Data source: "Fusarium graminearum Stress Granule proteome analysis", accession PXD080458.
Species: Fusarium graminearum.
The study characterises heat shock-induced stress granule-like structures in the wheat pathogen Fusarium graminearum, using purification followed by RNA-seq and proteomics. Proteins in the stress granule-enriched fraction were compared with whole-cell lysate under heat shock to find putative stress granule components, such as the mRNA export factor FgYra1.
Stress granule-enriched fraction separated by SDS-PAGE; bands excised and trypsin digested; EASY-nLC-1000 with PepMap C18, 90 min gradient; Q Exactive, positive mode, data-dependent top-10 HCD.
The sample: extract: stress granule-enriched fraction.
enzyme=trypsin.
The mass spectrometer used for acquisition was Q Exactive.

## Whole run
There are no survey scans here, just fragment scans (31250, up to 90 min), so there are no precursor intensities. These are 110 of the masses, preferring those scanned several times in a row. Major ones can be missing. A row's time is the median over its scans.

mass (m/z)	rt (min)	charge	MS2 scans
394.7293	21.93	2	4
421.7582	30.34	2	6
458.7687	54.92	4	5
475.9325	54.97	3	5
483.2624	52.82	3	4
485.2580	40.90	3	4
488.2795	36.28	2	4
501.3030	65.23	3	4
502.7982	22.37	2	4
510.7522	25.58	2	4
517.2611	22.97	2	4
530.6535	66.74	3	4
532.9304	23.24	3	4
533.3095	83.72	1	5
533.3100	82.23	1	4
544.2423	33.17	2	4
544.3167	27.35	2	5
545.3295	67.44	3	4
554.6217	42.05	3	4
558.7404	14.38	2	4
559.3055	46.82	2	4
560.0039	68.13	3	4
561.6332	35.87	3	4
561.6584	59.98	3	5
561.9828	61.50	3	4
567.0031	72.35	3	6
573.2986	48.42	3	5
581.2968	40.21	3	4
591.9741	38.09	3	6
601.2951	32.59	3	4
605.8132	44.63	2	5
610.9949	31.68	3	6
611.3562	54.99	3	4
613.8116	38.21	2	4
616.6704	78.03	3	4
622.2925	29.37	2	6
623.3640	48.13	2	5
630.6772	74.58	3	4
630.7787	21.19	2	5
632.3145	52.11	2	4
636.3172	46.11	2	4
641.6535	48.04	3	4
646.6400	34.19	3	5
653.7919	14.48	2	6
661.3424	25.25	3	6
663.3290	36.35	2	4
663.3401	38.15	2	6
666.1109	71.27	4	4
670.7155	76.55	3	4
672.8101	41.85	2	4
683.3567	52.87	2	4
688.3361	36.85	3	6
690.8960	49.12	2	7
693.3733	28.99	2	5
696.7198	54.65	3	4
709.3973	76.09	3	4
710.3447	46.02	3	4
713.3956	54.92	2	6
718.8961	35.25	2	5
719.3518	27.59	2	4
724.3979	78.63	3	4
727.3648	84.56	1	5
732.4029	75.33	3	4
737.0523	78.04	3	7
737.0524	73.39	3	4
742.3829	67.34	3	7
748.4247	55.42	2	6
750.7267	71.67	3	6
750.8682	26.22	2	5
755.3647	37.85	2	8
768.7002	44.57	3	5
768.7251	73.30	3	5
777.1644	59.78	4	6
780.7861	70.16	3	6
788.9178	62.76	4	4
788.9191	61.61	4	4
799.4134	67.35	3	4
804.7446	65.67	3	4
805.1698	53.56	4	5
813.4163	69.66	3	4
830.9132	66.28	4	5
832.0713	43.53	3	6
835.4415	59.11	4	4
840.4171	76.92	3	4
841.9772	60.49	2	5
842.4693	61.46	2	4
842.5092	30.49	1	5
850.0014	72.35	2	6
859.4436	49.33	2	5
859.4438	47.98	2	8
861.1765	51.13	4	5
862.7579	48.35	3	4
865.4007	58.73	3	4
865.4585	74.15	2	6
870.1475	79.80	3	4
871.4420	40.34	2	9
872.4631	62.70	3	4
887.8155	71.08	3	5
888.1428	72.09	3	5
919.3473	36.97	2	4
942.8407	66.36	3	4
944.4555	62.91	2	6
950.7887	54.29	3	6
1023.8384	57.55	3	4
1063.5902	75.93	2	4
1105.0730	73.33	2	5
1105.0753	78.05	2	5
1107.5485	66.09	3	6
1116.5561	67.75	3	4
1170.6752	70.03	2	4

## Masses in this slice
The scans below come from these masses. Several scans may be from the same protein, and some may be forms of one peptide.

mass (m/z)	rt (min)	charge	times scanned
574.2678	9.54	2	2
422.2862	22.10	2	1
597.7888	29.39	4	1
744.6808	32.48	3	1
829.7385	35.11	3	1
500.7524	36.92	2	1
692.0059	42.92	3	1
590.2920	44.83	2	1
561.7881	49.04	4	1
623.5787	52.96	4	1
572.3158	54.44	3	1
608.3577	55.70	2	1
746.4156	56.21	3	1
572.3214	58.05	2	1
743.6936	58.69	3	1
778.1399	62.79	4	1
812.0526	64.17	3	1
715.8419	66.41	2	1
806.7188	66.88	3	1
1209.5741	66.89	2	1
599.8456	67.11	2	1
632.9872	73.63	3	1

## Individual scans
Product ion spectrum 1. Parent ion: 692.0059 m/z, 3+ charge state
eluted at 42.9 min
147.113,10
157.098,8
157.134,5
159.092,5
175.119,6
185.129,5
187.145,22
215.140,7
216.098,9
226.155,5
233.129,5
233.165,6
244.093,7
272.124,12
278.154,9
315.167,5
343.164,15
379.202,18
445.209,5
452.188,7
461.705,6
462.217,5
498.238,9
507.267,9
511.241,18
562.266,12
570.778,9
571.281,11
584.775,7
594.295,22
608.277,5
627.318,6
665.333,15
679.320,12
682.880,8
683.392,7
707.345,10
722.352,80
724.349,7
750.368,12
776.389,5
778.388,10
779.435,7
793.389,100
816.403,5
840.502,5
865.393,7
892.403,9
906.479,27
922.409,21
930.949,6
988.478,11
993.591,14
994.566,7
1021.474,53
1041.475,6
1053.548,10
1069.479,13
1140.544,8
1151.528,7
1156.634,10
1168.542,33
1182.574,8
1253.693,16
Annotated peaks:
147.113 y1
278.154 y2
379.202 y3
507.267 y4
594.295 y5
665.333 y6
722.352 y7
793.389 y8
906.479 y9
1053.548 y10
1182.574 y11
157.098 b2
272.124 b3
343.164 b4
707.345 b7
778.388 b8
1021.474 b10
511.241 b10++
1168.542 b11
584.775 b11++
1151.528 b11-NH3
315.167 a4
1140.544 a11
157.134 int(LA-CO)
185.129 int(LA)
216.098 int(SQ)
244.093 int(NE)
452.188 int(HANE)
Sequences that fit: {"VGDAVQHANEFLAGASQTMK": "firm"}

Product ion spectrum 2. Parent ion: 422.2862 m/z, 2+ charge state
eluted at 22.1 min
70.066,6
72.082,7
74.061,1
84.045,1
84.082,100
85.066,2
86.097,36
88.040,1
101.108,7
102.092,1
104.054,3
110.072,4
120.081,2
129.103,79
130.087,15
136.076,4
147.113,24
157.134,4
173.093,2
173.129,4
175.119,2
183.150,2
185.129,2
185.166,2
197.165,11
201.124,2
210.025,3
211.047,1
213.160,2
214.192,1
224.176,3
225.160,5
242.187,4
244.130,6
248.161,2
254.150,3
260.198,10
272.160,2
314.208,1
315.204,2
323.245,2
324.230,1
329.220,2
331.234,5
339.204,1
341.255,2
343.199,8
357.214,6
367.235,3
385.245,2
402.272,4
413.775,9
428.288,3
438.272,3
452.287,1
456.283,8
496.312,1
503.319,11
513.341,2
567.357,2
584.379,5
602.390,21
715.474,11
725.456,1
Annotated peaks:
147.113 y1
260.198 y2
331.234 y3
402.272 y4
503.319 y5
602.390 y6
715.474 y7
242.187 b2
341.255 b3
513.341 b5
584.379 b6
129.103 y1-H2O
130.087 y1-NH3
314.208 y3-NH3
385.245 y4-NH3
224.176 b2-H2O
225.160 b2-NH3
323.245 b3-H2O
324.230 b3-NH3
496.312 b5-NH3
567.357 b6-NH3
101.108 a1
214.192 a2
413.775 p-NH3++
244.130 int(TAA)
254.150 int(VTA-H2O)
272.160 int(VTA)
343.199 int(VTAA)
357.214 int(TAAL)
72.082 imm. V
74.061 imm. T
84.082 imm. K-NH3
86.097 imm. L/I
Sequences that fit: {"KLVTAALK": "firm"}

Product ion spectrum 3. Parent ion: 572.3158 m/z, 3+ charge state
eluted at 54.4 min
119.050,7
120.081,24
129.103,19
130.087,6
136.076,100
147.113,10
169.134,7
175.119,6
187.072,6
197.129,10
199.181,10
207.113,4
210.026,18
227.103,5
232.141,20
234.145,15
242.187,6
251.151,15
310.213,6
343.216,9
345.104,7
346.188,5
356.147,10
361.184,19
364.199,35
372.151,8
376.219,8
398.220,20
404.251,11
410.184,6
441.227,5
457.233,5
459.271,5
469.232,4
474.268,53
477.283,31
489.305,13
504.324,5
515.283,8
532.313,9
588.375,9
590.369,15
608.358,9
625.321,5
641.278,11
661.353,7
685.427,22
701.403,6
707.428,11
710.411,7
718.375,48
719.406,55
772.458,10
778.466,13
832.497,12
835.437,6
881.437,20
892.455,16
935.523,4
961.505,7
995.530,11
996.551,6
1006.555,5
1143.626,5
Annotated peaks:
175.119 y1
232.141 y2
361.184 y3
474.268 y4
835.437 y7
892.455 y8
242.187 b2
710.411 b6
169.134 b3-H2O++
356.147 int(PEE)
469.232 int(IPEE)
641.278 int(PEEIGD)
120.081 imm. F
Sequences that fit: {"IKIPEEIGDFVIEGR": "firm"}
Probably co-isolated: IHFPLVAYSPVISAAK (3+), giving y1 147.113, b2 251.151, y4 376.219, b3 398.220, y5 489.305, y6 588.375, b5 608.358, y7 685.427, b6 707.428, y8 772.458, b7 778.466, y9 935.523, y10 1006.555

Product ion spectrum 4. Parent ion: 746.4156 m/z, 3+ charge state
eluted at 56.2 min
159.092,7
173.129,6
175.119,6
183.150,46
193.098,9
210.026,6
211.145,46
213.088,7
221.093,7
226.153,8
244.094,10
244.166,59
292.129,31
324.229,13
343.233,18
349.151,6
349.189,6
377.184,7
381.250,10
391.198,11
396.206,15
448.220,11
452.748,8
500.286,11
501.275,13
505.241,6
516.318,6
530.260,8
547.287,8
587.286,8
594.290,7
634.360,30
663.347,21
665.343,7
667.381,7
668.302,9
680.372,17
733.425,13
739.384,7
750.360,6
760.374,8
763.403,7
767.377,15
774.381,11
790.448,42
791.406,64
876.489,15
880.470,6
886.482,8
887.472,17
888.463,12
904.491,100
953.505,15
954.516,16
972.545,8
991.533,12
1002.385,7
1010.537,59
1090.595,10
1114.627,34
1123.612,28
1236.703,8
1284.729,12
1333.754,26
Annotated peaks:
244.166 y2
343.233 y3
634.360 y5
733.425 y6
790.448 y7
953.505 y8
1010.537 y9
1123.612 y10
1236.703 y11
1333.754 y12
667.381 y12++
500.286 b5
663.347 b6
791.406 b7
396.206 b7++
904.491 b8
452.748 b8++
501.275 b9++
1114.627 b10
1284.729 b12
226.153 y2-H2O
774.381 b7-NH3
886.482 b8-H2O
887.472 b8-NH3
876.489 a8
183.150 int(IP-CO)
193.098 int(GY-CO)
211.145 int(IP)
221.093 int(GY)
292.129 int(YQ)
324.229 int(IPL)
349.151 int(GYQ)
377.184 int(GYGV)
381.250 int(PLLG)
391.198 int(VYQ)
448.220 int(GVYQ)
954.516 y8 isotope
Sequences that fit: {"KLNSGYQIPLLGYGVYQVPK": "firm"}

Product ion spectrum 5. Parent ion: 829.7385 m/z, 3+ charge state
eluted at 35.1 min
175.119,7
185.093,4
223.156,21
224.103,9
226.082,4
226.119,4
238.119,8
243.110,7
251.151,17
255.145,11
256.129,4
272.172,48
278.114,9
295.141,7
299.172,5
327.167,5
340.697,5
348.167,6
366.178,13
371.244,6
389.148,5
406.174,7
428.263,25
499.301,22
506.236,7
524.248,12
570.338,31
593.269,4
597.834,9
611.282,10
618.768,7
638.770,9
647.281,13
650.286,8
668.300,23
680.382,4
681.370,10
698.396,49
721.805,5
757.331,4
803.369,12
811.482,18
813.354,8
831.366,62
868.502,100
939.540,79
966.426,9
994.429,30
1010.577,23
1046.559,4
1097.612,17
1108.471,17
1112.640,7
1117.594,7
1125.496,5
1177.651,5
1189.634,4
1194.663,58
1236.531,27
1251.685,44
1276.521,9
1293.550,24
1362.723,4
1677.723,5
Annotated peaks:
175.119 y1
272.172 y2
371.244 y3
428.263 y4
499.301 y5
570.338 y6
698.396 y7
811.482 y8
868.502 y9
939.540 y10
1010.577 y11
1097.612 y12
1194.663 y13
597.834 y13++
1251.685 y14
251.151 b2
366.178 b3
524.248 b5
611.282 b6
668.300 b7
831.366 b8
994.429 b9
1108.471 b10
1236.531 b11
618.768 b11++
1293.550 b12
647.281 b12++
255.145 y2-NH3
681.370 y7-NH3
1362.723 y15-NH3
348.167 b3-H2O
506.236 b5-H2O
593.269 b6-H2O
650.286 b7-H2O
813.354 b8-H2O
1276.521 b12-NH3
638.770 b12-NH3++
223.156 a2
803.369 a8
185.093 int(PS)
238.119 int(PSA-H2O)
243.110 int(NQ)
256.129 int(PSA)
278.114 int(YN)
299.172 int(GIQ)
327.167 int(PSAA)
406.174 int(YNQ)
Sequences that fit: {"HIDSASGYYNQGPSAAGIQAAGVPR": "firm"}

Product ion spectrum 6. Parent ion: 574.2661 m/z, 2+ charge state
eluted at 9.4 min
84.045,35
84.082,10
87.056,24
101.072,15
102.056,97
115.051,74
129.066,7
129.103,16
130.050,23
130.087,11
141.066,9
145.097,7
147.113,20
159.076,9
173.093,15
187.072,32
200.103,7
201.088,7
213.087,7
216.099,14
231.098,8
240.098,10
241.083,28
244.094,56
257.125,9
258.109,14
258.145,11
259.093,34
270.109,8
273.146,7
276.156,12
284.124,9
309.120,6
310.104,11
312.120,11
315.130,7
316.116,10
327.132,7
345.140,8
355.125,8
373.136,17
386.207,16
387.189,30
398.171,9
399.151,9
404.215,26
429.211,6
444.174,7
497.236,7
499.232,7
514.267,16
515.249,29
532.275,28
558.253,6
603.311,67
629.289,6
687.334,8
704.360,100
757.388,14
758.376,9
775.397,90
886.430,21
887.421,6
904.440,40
Annotated peaks:
147.113 y1
276.156 y2
404.215 y3
532.275 y4
603.311 y5
704.360 y6
775.397 y7
904.440 y8
115.051 b2
244.094 b3
373.136 b4
444.174 b5
129.103 y1-H2O
130.087 y1-NH3
258.145 y2-H2O
386.207 y3-H2O
387.189 y3-NH3
514.267 y4-H2O
515.249 y4-NH3
687.334 y6-NH3
757.388 y7-H2O
758.376 y7-NH3
886.430 y8-H2O
887.421 y8-NH3
355.125 b4-H2O
87.056 a2
216.099 a3
345.140 a4
145.097 int(AT-CO)
159.076 int(GE-CO)
173.093 int(AT)
187.072 int(GE)
200.103 int(AQ)
201.088 int(EA)
231.098 int(EE-CO)
240.098 int(QE-H2O)
241.083 int(EE-H2O)
257.125 int(QQ)
258.109 int(QE)
259.093 int(EE)
316.116 int(GEE)
429.211 int(TAQQ)
84.045 imm. E-H2O
84.082 imm. K-NH3
101.072 imm. Q
102.056 imm. E
Sequences that fit: {"GGEEATAQQEK": "firm"}

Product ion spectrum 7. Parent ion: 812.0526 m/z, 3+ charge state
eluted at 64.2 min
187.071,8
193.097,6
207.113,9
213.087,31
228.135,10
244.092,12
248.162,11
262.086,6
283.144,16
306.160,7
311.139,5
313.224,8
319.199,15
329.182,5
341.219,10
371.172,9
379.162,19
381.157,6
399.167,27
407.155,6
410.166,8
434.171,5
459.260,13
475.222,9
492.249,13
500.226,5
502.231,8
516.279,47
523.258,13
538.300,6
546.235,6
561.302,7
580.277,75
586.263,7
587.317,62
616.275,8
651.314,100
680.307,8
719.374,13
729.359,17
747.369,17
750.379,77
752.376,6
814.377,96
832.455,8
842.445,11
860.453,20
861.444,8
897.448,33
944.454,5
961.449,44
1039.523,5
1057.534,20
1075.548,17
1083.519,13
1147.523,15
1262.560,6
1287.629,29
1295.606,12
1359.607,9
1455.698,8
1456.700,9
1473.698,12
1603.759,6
Annotated peaks:
248.162 y2
319.199 y3
523.258 y5
580.277 y6
651.314 y7
814.377 y8
961.449 y9
1147.523 y10
1262.560 y11
1359.607 y12
680.307 y12++
187.071 b2
244.092 b3
407.155 b4
747.369 b8
860.453 b9
1075.548 b12
1287.629 b14
1473.698 b15
459.260 y5-CH4SO
516.279 y6-CH4SO
587.317 y7-CH4SO
750.379 y8-CH4SO
897.448 y9-CH4SO
1295.606 y12-CH4SO
502.231 b5-H2O
616.275 b7-H2O
729.359 b8-H2O
842.445 b9-H2O
1057.534 b12-H2O
1455.698 b15-H2O
379.162 a4
719.374 a8
832.455 a9
213.087 int(PD)
228.135 int(LGG)
262.086 int(GGM(ox))
283.144 int(FY-CO)
311.139 int(FY)
329.182 int(IGGT)
341.219 int(LGGL)
399.167 int(PDW)
546.235 int(PDWF)
1456.700 b15-H2O isotope
Sequences that fit: {"GEGYLGGLIGGTPDWFYAGGM(ox)ATK": "firm"}

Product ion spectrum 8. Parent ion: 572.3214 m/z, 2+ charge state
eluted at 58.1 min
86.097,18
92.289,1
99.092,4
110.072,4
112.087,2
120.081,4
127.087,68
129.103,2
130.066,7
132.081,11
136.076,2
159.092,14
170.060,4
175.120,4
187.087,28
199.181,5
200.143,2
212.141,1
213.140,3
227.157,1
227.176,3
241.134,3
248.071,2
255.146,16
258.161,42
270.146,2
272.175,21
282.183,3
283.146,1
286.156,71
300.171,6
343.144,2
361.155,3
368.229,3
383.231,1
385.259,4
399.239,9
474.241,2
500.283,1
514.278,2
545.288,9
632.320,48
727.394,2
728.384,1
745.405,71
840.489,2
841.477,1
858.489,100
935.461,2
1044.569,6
Annotated peaks:
175.120 y1
272.175 y2
385.259 y3
545.288 y4
632.320 y5
745.405 y6
858.489 y7
1044.569 y8
286.156 b2
399.239 b3
255.146 y2-NH3
368.229 y3-NH3
727.394 y6-H2O
728.384 y6-NH3
514.278 y8-NH3++
258.161 a2
199.181 int(LL-CO)
227.176 int(LL)
248.071 int(SC(cam))
300.171 int(WL)
343.144 int(LSC(cam)-H2O)
361.155 int(LSC(cam))
474.241 int(LLSC(cam))
86.097 imm. L/I
112.087 imm. R-NH3
159.092 imm. W
Sequences that fit: {"VWLLSC(cam)LPR": "firm"}

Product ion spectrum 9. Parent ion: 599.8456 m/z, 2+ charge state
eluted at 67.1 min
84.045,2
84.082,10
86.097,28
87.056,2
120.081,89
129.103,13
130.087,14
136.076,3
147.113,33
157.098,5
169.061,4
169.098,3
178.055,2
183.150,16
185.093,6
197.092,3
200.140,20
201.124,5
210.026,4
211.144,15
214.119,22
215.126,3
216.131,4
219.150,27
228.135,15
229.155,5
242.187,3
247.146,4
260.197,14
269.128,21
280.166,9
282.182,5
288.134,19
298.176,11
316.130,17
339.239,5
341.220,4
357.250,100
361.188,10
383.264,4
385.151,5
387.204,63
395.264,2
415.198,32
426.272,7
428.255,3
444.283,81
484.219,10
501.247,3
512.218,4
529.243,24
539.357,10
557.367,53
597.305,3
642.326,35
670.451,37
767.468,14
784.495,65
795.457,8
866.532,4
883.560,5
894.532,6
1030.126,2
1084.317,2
Annotated peaks:
147.113 y1
260.197 y2
357.250 y3
444.283 y4
557.367 y5
670.451 y6
784.495 y7
883.560 y8
169.061 b2
316.130 b3
415.198 b4
529.243 b5
642.326 b6
129.103 y1-H2O
130.087 y1-NH3
242.187 y2-H2O
339.239 y3-H2O
426.272 y4-H2O
539.357 y5-H2O
767.468 y7-NH3
866.532 y8-NH3
512.218 b5-NH3
84.045 a1
288.134 a3
387.204 a4
501.247 a5
157.098 int(SP-CO)
183.150 int(PL-CO)
185.093 int(SP)
200.140 int(NI-CO)
201.124 int(LS)
211.144 int(PL)
214.119 int(VN)
219.150 int(FV-CO)
228.135 int(NI)
247.146 int(FV)
280.166 int(LSP-H2O)
298.176 int(LSP)
341.220 int(NIL)
361.188 int(FVN)
428.255 int(NILS)
84.082 imm. K-NH3
86.097 imm. L/I
87.056 imm. N
120.081 imm. F
Sequences that fit: {"(pyro)-QGFVNILSPLK": "firm"}

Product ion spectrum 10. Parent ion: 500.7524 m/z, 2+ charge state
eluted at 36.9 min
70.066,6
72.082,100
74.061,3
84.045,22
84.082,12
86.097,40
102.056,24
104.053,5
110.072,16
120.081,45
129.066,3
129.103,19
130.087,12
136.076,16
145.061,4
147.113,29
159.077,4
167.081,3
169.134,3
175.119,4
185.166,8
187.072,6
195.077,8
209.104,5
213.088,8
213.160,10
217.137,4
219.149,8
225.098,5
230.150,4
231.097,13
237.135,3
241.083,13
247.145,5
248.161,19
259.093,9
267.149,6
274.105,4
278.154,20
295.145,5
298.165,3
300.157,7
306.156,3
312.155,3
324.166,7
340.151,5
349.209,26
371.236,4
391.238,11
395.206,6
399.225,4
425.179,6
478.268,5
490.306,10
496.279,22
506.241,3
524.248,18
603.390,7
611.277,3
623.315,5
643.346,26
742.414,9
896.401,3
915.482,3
Annotated peaks:
147.113 y1
248.161 y2
349.209 y3
496.279 y4
643.346 y5
742.414 y6
259.093 b2
129.103 y1-H2O
130.087 y1-NH3
230.150 y2-H2O
478.268 y4-H2O
241.083 b2-H2O
340.151 b3-H2O
102.056 a1
231.097 a2
219.149 int(VF-CO)
247.145 int(VF)
267.149 int(FF-CO)
295.145 int(FF)
72.082 imm. V
74.061 imm. T
84.045 imm. E-H2O
84.082 imm. K-NH3
120.081 imm. F
Sequences that fit: {"EEVFFTTK": "firm"}

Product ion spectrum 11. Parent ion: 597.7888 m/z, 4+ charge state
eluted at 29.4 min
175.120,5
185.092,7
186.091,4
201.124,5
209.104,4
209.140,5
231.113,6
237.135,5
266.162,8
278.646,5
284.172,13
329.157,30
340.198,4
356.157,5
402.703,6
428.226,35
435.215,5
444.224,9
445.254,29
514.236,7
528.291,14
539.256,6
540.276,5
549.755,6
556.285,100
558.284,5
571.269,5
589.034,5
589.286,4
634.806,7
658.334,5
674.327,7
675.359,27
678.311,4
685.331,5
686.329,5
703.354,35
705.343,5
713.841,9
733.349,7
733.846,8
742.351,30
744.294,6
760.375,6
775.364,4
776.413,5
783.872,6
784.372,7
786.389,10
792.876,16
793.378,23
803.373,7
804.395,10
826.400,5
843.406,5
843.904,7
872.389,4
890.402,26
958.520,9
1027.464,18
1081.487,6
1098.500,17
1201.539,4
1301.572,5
Annotated peaks:
284.172 y2
674.327 y5
803.373 y6
890.402 y7
1027.464 y8
514.236 y8++
1098.500 y9
549.755 y9++
634.806 y11++
685.331 y12++
713.841 y13++
742.351 y14++
792.876 y15++
843.406 y16++
329.157 b3
428.226 b4
556.285 b5
278.646 b5++
703.354 b6
804.395 b7
402.703 b7++
589.286 b12++
266.162 y2-H2O
872.389 y7-H2O
733.349 y14-H2O++
733.846 y14-NH3++
783.872 y15-H2O++
539.256 b5-NH3
686.329 b6-NH3
786.389 b7-H2O
444.224 b8-H2O++
528.291 a5
675.359 a6
209.104 int(AH)
784.372 y15-H2O++ isotope
793.378 y15++ isotope
843.904 y16++ isotope
Sequences that fit: {"RGDVQFTTGGTGIAHSEFNEHK": "firm"}

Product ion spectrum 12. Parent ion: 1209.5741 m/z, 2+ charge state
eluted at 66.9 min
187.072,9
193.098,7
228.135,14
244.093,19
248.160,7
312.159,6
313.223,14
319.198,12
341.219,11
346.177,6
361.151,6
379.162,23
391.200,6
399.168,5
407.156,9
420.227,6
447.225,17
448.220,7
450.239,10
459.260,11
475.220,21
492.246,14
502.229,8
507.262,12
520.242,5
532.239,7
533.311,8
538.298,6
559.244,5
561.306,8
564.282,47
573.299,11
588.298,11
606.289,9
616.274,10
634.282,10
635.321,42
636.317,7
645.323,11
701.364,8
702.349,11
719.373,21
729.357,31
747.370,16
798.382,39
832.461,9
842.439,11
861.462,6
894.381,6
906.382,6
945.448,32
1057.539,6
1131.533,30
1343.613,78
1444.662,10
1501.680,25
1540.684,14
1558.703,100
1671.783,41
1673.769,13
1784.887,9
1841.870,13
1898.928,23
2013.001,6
Compared with scan 7, the neutral mass is about 16.00 Da lighter. Shared peaks include scan 7's b2, b3, b4, b8, y2 and y3. Shifted by that mass: scan 7's y5 to 507.262, y6 to 564.282, y7 to 635.321, y8 to 798.382, y9 to 945.448.
Annotated peaks:
248.160 y2
319.198 y3
450.239 y4
507.262 y5
564.282 y6
635.321 y7
798.382 y8
945.448 y9
1131.533 y10
1343.613 y12
1444.662 y13
1501.680 y14
1558.703 y15
1671.783 y16
1784.887 y17
1898.928 y19
187.072 b2
244.093 b3
407.156 b4
520.242 b5
634.282 b7
747.370 b8
1540.684 y15-H2O
502.229 b5-H2O
616.274 b7-H2O
729.357 b8-H2O
842.439 b9-H2O
1057.539 b12-H2O
379.162 a4
492.246 a5
606.289 a7
719.373 a8
228.135 int(LGG)
341.219 int(LGGL)
391.200 int(GYLG)
399.168 int(PDW)
Sequences that fit: {"GEGYLGGLIGGTPDWFYAGGMATK": "firm"}

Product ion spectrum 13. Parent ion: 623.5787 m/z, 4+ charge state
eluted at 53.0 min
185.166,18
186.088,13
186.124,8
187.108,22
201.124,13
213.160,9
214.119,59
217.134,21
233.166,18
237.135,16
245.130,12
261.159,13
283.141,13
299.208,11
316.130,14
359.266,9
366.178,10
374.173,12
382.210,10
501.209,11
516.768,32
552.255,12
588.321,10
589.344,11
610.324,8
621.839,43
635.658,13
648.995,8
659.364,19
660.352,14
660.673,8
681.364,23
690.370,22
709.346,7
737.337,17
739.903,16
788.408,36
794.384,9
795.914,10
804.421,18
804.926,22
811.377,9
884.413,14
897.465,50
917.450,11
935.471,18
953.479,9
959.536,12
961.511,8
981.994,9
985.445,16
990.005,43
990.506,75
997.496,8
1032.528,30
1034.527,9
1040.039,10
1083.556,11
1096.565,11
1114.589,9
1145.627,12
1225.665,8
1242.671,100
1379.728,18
Annotated peaks:
359.266 y3
959.536 y8
1145.627 y9
1242.671 y10
621.839 y10++
1379.728 y11
690.370 y11++
739.903 y12++
804.421 y13++
897.465 y14++
990.005 y16++
214.119 b3
795.914 y13-NH3++
681.364 b8-NH3
186.124 a3
366.178 int(EVH)
501.209 int(GQWE)
552.255 int(WEVH)
804.926 y13++ isotope
990.506 y16++ isotope
Sequences that fit: {"GGVISVGQWEVHPWMTRPDIVK": "good"}

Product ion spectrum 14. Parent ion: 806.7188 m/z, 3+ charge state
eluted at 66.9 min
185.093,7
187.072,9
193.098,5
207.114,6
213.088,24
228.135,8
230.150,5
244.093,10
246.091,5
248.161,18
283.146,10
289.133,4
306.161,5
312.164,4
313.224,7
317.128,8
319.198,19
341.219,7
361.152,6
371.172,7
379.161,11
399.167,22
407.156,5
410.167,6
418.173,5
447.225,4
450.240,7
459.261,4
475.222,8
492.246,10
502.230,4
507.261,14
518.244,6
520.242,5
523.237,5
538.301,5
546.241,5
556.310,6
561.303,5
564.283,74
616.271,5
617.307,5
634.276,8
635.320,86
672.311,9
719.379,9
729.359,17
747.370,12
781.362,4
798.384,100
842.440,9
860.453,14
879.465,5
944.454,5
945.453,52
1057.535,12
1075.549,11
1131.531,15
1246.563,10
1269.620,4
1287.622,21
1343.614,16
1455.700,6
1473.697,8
Same neutral mass as scan 12, at another charge and at about the same time. Recurring here: that scan's y4, y5, y6, y7, y8, y9, y10 and y12.
Annotated peaks:
248.161 y2
319.198 y3
450.240 y4
507.261 y5
564.283 y6
635.320 y7
798.384 y8
945.453 y9
1131.531 y10
1246.563 y11
1343.614 y12
672.311 y12++
187.072 b2
244.093 b3
407.156 b4
520.242 b5
747.370 b8
860.453 b9
1075.549 b12
1287.622 b14
1473.697 b15
230.150 y2-H2O
617.307 y7-H2O
781.362 y8-NH3
502.230 b5-H2O
616.271 b7-H2O
729.359 b8-H2O
842.440 b9-H2O
1057.535 b12-H2O
1269.620 b14-H2O
1455.700 b15-H2O
379.161 a4
492.246 a5
719.379 a8
185.093 int(PD-CO)
213.088 int(PD)
228.135 int(LGG)
246.091 int(GGM)
317.128 int(AGGM)
341.219 int(LGGL)
361.152 int(GMAT)
399.167 int(PDW)
Sequences that fit: {"GEGYLGGLIGGTPDWFYAGGMATK": "firm"}

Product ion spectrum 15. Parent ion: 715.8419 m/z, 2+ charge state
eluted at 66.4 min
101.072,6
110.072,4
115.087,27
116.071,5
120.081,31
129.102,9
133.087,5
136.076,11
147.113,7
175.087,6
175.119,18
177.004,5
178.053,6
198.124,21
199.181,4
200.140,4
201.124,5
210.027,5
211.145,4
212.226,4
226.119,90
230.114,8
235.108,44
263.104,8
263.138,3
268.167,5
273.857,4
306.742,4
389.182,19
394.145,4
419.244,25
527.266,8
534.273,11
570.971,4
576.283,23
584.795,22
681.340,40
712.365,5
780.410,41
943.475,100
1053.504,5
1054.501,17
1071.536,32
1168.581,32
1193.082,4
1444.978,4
Annotated peaks:
175.119 y1
419.244 y3
534.273 y4
681.340 y5
780.410 y6
943.475 y7
1071.536 y8
1168.581 y9
584.795 y9++
263.104 b2
1054.501 y8-NH3
527.266 y8-H2O++
576.283 y9-NH3++
235.108 a2
198.124 int(PQ-CO)
226.119 int(PQ)
263.138 int(YV)
389.182 int(PQY)
394.145 int(FDM)
101.072 imm. Q
120.081 imm. F
136.076 imm. Y
Sequences that fit: {"DFPQYVFDMIR": "firm"}

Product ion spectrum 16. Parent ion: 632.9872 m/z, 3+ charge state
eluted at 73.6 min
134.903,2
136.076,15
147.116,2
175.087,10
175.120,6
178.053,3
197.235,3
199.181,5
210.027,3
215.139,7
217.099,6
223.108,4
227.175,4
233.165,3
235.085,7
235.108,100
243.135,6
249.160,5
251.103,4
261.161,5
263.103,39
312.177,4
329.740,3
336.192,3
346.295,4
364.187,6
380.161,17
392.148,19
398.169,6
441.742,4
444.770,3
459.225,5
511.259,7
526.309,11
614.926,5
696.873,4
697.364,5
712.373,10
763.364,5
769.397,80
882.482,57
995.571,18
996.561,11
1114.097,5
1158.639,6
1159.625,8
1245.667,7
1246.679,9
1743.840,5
Annotated peaks:
175.120 y1
312.177 y2
526.309 y4
712.373 y6
769.397 y7
882.482 y8
441.742 y8++
995.571 y9
1158.639 y10
1245.667 y11
696.873 y12++
263.103 b2
392.148 b3
235.108 a2
199.181 int(IL-CO)
215.139 int(LT)
223.108 int(SY-CO)
227.175 int(IL)
233.165 int(IF-CO)
243.135 int(EI)
251.103 int(SY)
261.161 int(IF)
364.187 int(SYI)
511.259 int(IFSY)
136.076 imm. Y
1246.679 y11 isotope
Sequences that fit: {"DFEIFSYILGGELTHR": "firm"}

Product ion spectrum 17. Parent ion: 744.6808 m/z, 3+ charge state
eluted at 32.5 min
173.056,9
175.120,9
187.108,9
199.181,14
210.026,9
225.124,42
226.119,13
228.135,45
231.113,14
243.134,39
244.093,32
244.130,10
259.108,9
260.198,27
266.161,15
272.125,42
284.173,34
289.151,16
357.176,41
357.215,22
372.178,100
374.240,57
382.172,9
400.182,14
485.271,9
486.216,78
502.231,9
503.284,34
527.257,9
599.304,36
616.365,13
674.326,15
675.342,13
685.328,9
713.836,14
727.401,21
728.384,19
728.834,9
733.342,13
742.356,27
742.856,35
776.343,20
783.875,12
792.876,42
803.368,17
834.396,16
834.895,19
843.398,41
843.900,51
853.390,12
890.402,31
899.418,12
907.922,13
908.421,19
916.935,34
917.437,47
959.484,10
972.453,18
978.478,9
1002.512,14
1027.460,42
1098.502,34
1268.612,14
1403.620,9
Compared with scan 11, the neutral mass is about 156.11 Da lighter. Recurring here: scan 11's y7, y8, y9, y12++, y13++, y14++, y15++ and y16++. Moved by the same mass: scan 11's b3 to 173.056 (b2 here), b4 to 272.125 (b3 here), b5 to 400.182 (b4 here).
Annotated peaks:
284.173 y2
527.257 y4
674.326 y5
803.368 y6
890.402 y7
1027.460 y8
1098.502 y9
1268.612 y11
685.328 y12++
713.836 y13++
742.356 y14++
792.876 y15++
843.398 y16++
916.935 y17++
173.056 b2
272.125 b3
400.182 b4
853.390 b17++
266.161 y2-H2O
733.342 y14-H2O++
783.875 y15-H2O++
834.396 y16-H2O++
834.895 y16-NH3++
907.922 y17-H2O++
908.421 y17-NH3++
972.453 y18-NH3++
382.172 b4-H2O
244.130 a3
742.856 y14++ isotope
843.900 y16++ isotope
917.437 y17++ isotope
Sequences that fit: {"GDVQFTTGGTGIAHSEFNEHK": "firm"}

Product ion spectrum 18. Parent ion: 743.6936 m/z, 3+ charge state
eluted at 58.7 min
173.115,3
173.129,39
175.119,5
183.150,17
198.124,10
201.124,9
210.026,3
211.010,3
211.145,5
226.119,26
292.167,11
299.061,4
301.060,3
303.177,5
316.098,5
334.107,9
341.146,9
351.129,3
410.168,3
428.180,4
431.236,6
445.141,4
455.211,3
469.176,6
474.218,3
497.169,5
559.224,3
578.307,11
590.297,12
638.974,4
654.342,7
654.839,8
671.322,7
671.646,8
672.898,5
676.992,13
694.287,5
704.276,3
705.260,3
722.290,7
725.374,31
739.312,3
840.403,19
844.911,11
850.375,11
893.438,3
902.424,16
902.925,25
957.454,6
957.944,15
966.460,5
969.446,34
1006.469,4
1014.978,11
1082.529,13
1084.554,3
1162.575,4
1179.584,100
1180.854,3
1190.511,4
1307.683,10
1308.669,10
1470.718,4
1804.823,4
Annotated peaks:
175.119 y1
303.177 y2
431.236 y3
578.307 y4
725.374 y5
840.403 y6
969.446 y7
1082.529 y8
1179.584 y9
590.297 y9++
1307.683 y10
654.342 y10++
844.911 y13++
902.424 y14++
966.460 y15++
1014.978 y16++
676.992 y16+++
201.124 b2
957.454 y15-H2O++
957.944 y15-NH3++
1006.469 y16-NH3++
173.129 a2
183.150 int(LP-CO)
198.124 int(PQ-CO)
211.145 int(LP)
226.119 int(PQ)
292.167 int(YK)
316.098 int(N(deam)SM-H2O)
334.107 int(N(deam)SM)
341.146 int(PQN(deam))
428.180 int(PQN(deam)S)
455.211 int(PIED)
497.169 int(N(deam)SMY)
559.224 int(PQN(deam)SM)
654.839 y10++ isotope
902.925 y14++ isotope
Sequences that fit: {"SLPQN(deam)SMYKPIEDFFQQR": "firm"}

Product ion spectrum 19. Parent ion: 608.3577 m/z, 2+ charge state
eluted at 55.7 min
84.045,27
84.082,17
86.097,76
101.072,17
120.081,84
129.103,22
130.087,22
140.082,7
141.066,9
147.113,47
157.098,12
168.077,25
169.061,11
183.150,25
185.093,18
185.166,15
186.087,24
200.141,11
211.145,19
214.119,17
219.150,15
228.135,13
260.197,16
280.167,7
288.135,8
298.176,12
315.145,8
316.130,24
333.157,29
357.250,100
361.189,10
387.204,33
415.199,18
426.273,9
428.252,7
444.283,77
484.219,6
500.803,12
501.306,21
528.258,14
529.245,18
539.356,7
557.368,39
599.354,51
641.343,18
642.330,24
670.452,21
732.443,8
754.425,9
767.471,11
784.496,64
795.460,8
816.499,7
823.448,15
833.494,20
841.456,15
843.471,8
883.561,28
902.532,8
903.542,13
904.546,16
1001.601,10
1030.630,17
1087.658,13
Relative to scan 9, this peptide measures about 17.02 Da heavier. The peaks in common include scan 9's y1, y2, y3, y4, y5, y6, y7 and y8. Moved by the same mass: scan 9's b2 to 186.087, b3 to 333.157.
Annotated peaks:
147.113 y1
260.197 y2
357.250 y3
444.283 y4
557.368 y5
670.452 y6
784.496 y7
883.561 y8
1030.630 y9
1087.658 y10
186.087 b2
333.157 b3
129.103 y1-H2O
130.087 y1-NH3
426.273 y4-H2O
539.356 y5-H2O
767.471 y7-NH3
168.077 b2-H2O
169.061 b2-NH3
315.145 b3-H2O
316.130 b3-NH3
415.199 b4-NH3
528.258 b5-H2O
529.245 b5-NH3
641.343 b6-H2O
642.330 b6-NH3
754.425 b7-H2O
841.456 b8-H2O
101.072 a1
599.354 p-H2O++
157.098 int(SP-CO)
183.150 int(PL-CO)
185.093 int(SP)
200.141 int(NI-CO)
211.145 int(PL)
214.119 int(VN)
228.135 int(NI)
280.167 int(LSP-H2O)
298.176 int(LSP)
361.189 int(FVN)
428.252 int(NILS)
84.045 imm. Q-NH3
84.082 imm. K-NH3
86.097 imm. L/I
120.081 imm. F
Sequences that fit: {"QGFVNILSPLK": "firm"}

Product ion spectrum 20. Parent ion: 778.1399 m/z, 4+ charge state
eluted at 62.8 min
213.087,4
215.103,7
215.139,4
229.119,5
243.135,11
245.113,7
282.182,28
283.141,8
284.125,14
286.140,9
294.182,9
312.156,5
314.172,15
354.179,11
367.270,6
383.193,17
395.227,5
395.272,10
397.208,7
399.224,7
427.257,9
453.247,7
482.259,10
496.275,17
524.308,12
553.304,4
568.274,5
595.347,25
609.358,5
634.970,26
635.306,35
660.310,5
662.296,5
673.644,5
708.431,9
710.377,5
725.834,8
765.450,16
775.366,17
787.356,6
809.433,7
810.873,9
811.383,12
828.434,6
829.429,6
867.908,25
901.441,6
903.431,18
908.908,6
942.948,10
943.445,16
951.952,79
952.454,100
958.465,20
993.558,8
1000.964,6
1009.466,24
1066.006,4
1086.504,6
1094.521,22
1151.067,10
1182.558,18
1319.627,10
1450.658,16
Annotated peaks:
294.182 y2
395.227 y3
482.259 y4
553.304 y5
901.441 y9
958.465 y10
1182.558 y12
1319.627 y13
660.310 y13++
1450.658 y14
725.834 y14++
775.366 y15++
867.908 y17++
903.431 y18++
951.952 y19++
634.970 y19+++
1009.466 y20++
1066.006 y21++
1094.521 y22++
1151.067 y23++
215.103 b2
312.156 b3
383.193 b4
496.275 b5
609.358 b6
809.433 b8
942.948 y19-H2O++
943.445 y19-NH3++
1000.964 y20-NH3++
213.087 int(DP)
215.139 int(IE-CO)
229.119 int(LD)
243.135 int(IE)
282.182 int(PAI)
283.141 int(PAN)
284.125 int(DPA)
286.140 int(GLD)
314.172 int(IEA)
354.179 int(PANA)
397.208 int(DPAI)
399.224 int(LGLD)
427.257 int(AIIE)
453.247 int(PANAV)
524.308 int(PAIIE)
595.347 int(PAIIEA)
635.306 y19+++ isotope
952.454 y19++ isotope
Sequences that fit: {"VDPAIIEALGLDPANAVMHSHGGSGFASTFK": "firm"}

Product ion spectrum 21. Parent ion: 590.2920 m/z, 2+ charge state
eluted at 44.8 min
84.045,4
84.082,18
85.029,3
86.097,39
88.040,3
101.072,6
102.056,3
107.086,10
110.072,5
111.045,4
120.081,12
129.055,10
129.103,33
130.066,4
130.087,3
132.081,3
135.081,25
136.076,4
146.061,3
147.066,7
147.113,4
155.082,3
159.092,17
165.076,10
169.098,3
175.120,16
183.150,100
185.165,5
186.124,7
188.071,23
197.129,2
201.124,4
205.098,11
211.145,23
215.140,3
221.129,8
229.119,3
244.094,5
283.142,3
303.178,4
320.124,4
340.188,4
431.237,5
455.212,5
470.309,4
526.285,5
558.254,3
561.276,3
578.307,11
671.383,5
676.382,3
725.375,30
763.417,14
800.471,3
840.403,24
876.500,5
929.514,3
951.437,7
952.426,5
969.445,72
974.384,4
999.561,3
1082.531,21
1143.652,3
Against scan 18, this peptide measures about 1049.49 Da lighter. Shared peaks include that scan's y1, y2, y3, y4, y5, y6, y7 and y8.
Annotated peaks:
175.120 y1
303.178 y2
431.237 y3
578.307 y4
725.375 y5
840.403 y6
969.445 y7
1082.531 y8
211.145 b2
340.188 b3
455.212 b4
561.276 y4-NH3
951.437 y7-H2O
952.426 y7-NH3
183.150 a2
84.045 imm. E-H2O
86.097 imm. L/I
88.040 imm. D
101.072 imm. Q
102.056 imm. E
120.081 imm. F
Sequences that fit: {"PIEDFFQQR": "firm"}

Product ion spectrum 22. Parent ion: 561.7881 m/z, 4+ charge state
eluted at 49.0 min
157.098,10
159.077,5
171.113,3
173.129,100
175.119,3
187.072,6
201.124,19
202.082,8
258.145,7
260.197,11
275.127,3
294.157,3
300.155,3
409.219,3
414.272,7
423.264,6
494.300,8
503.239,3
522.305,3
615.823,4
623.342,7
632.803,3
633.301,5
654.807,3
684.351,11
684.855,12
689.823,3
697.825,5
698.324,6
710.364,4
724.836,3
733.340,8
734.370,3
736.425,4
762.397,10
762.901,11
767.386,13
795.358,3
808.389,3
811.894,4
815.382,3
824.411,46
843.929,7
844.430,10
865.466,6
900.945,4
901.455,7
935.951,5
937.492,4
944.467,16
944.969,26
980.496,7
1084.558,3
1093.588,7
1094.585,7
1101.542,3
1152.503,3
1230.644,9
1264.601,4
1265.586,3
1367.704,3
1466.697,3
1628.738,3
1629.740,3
Annotated peaks:
260.197 y2
423.264 y3
494.300 y4
623.342 y5
736.425 y6
865.466 y7
980.496 y8
1093.588 y9
1230.644 y10
615.823 y10++
1367.704 y11
684.351 y11++
762.397 y13++
843.929 y14++
900.945 y15++
944.467 y16++
201.124 b2
258.145 b3
935.951 y16-NH3++
173.129 a2
157.098 int(GV)
171.113 int(LG)
202.082 int(SN)
275.127 int(HH)
294.157 int(GVH)
503.239 int(HHLD)
684.855 y11++ isotope
762.901 y13++ isotope
844.430 y14++ isotope
901.455 y15++ isotope
944.969 y16++ isotope
1094.585 y9 isotope
Sequences that fit: {"SLGVSNYGVHHLDELEAYIK": "firm"}

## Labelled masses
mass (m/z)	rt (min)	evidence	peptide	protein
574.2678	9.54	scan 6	GGEEATAQQEK	Pirin N-terminal domain-containing protein (A0A4U9F6C7)
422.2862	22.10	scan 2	KLVTAALK	1-acylglycerone phosphate reductase (A0A4U9EJQ2)
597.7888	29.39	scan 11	RGDVQFTTGGTGIAHSEFNEHK	Pirin N-terminal domain-containing protein (A0A4U9F6C7)
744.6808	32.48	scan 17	GDVQFTTGGTGIAHSEFNEHK	Pirin N-terminal domain-containing protein (A0A4U9F6C7)
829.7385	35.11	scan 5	HIDSASGYYNQGPSAAGIQAAGVPR	NADP-dependent oxidoreductase domain-containing protein (A0A2H3HH22)
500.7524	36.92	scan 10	EEVFFTTK	NADP-dependent oxidoreductase domain-containing protein (A0A2H3HH22)
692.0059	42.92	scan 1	VGDAVQHANEFLAGASQTMK	Uncharacterized protein (A0A4E9ECJ5)
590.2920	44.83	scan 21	PIEDFFQQR	1-acylglycerone phosphate reductase (A0A4U9EJQ2)
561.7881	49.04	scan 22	SLGVSNYGVHHLDELEAYIK	NADP-dependent oxidoreductase domain-containing protein (A0A2H3HH22)
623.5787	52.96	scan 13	GGVISVGQWEVHPWMTRPDIVK	NADP-dependent oxidoreductase domain-containing protein (A0A2H3HH22)
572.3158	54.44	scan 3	IKIPEEIGDFVIEGR	Uncharacterized protein (A0A4E9ECJ5)
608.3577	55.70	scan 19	QGFVNILSPLK	Pirin N-terminal domain-containing protein (A0A4U9F6C7)
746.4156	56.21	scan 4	KLNSGYQIPLLGYGVYQVPK	NADP-dependent oxidoreductase domain-containing protein (A0A2H3HH22)
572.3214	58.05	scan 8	VWLLSC(cam)LPR	1-acylglycerone phosphate reductase (A0A4U9EJQ2)
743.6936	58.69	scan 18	SLPQN(deam)SMYKPIEDFFQQR	1-acylglycerone phosphate reductase (A0A4U9EJQ2)
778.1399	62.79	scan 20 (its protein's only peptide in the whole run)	VDPAIIEALGLDPANAVMHSHGGSGFASTFK	Peroxisomal ATPase PEX1 (A0A9N8RDP8) (rests on one peptide)
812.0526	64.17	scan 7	GEGYLGGLIGGTPDWFYAGGM(ox)ATK	1-acylglycerone phosphate reductase (A0A4U9EJQ2)
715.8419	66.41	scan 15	DFPQYVFDMIR	Uncharacterized protein (A0A4E9ECJ5)
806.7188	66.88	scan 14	GEGYLGGLIGGTPDWFYAGGMATK	1-acylglycerone phosphate reductase (A0A4U9EJQ2)
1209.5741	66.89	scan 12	GEGYLGGLIGGTPDWFYAGGMATK	1-acylglycerone phosphate reductase (A0A4U9EJQ2)
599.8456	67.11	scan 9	(pyro)-QGFVNILSPLK	Pirin N-terminal domain-containing protein (A0A4U9F6C7)
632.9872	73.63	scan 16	DFEIFSYILGGELTHR	Pirin N-terminal domain-containing protein (A0A4U9F6C7)

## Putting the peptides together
- Scans 1, 3 and 15: 3 peptides of Uncharacterized protein (FUG_LOCUS202743, A0A4E9ECJ5, Gibberella zeae). These scans cover residues 46-65, 139-149 and 247-261 of its 384 residues.
- Scans 2, 7, 8, 12, 14, 18 and 21: 5 peptides of 1-acylglycerone phosphate reductase (FUG_LOCUS580733, A0A4U9EJQ2, Gibberella zeae). These scans cover residues 193-210 and 228-268 of its 296 residues.
- Scans 4, 5, 10, 13 and 22: 5 peptides of NADP-dependent oxidoreductase domain-containing protein (FUG_LOCUS477426, A0A2H3HH22, Gibberella zeae). These scans cover residues 12-31, 48-80, 142-161 and 173-194 of its 294 residues.
- Scans 6, 9, 11, 16, 17 and 19: 5 peptides of Pirin N-terminal domain-containing protein (FUG_LOCUS537, A0A4U9F6C7, Gibberella zeae). These scans cover residues 76-91, 112-133 and 167-188 of its 292 residues.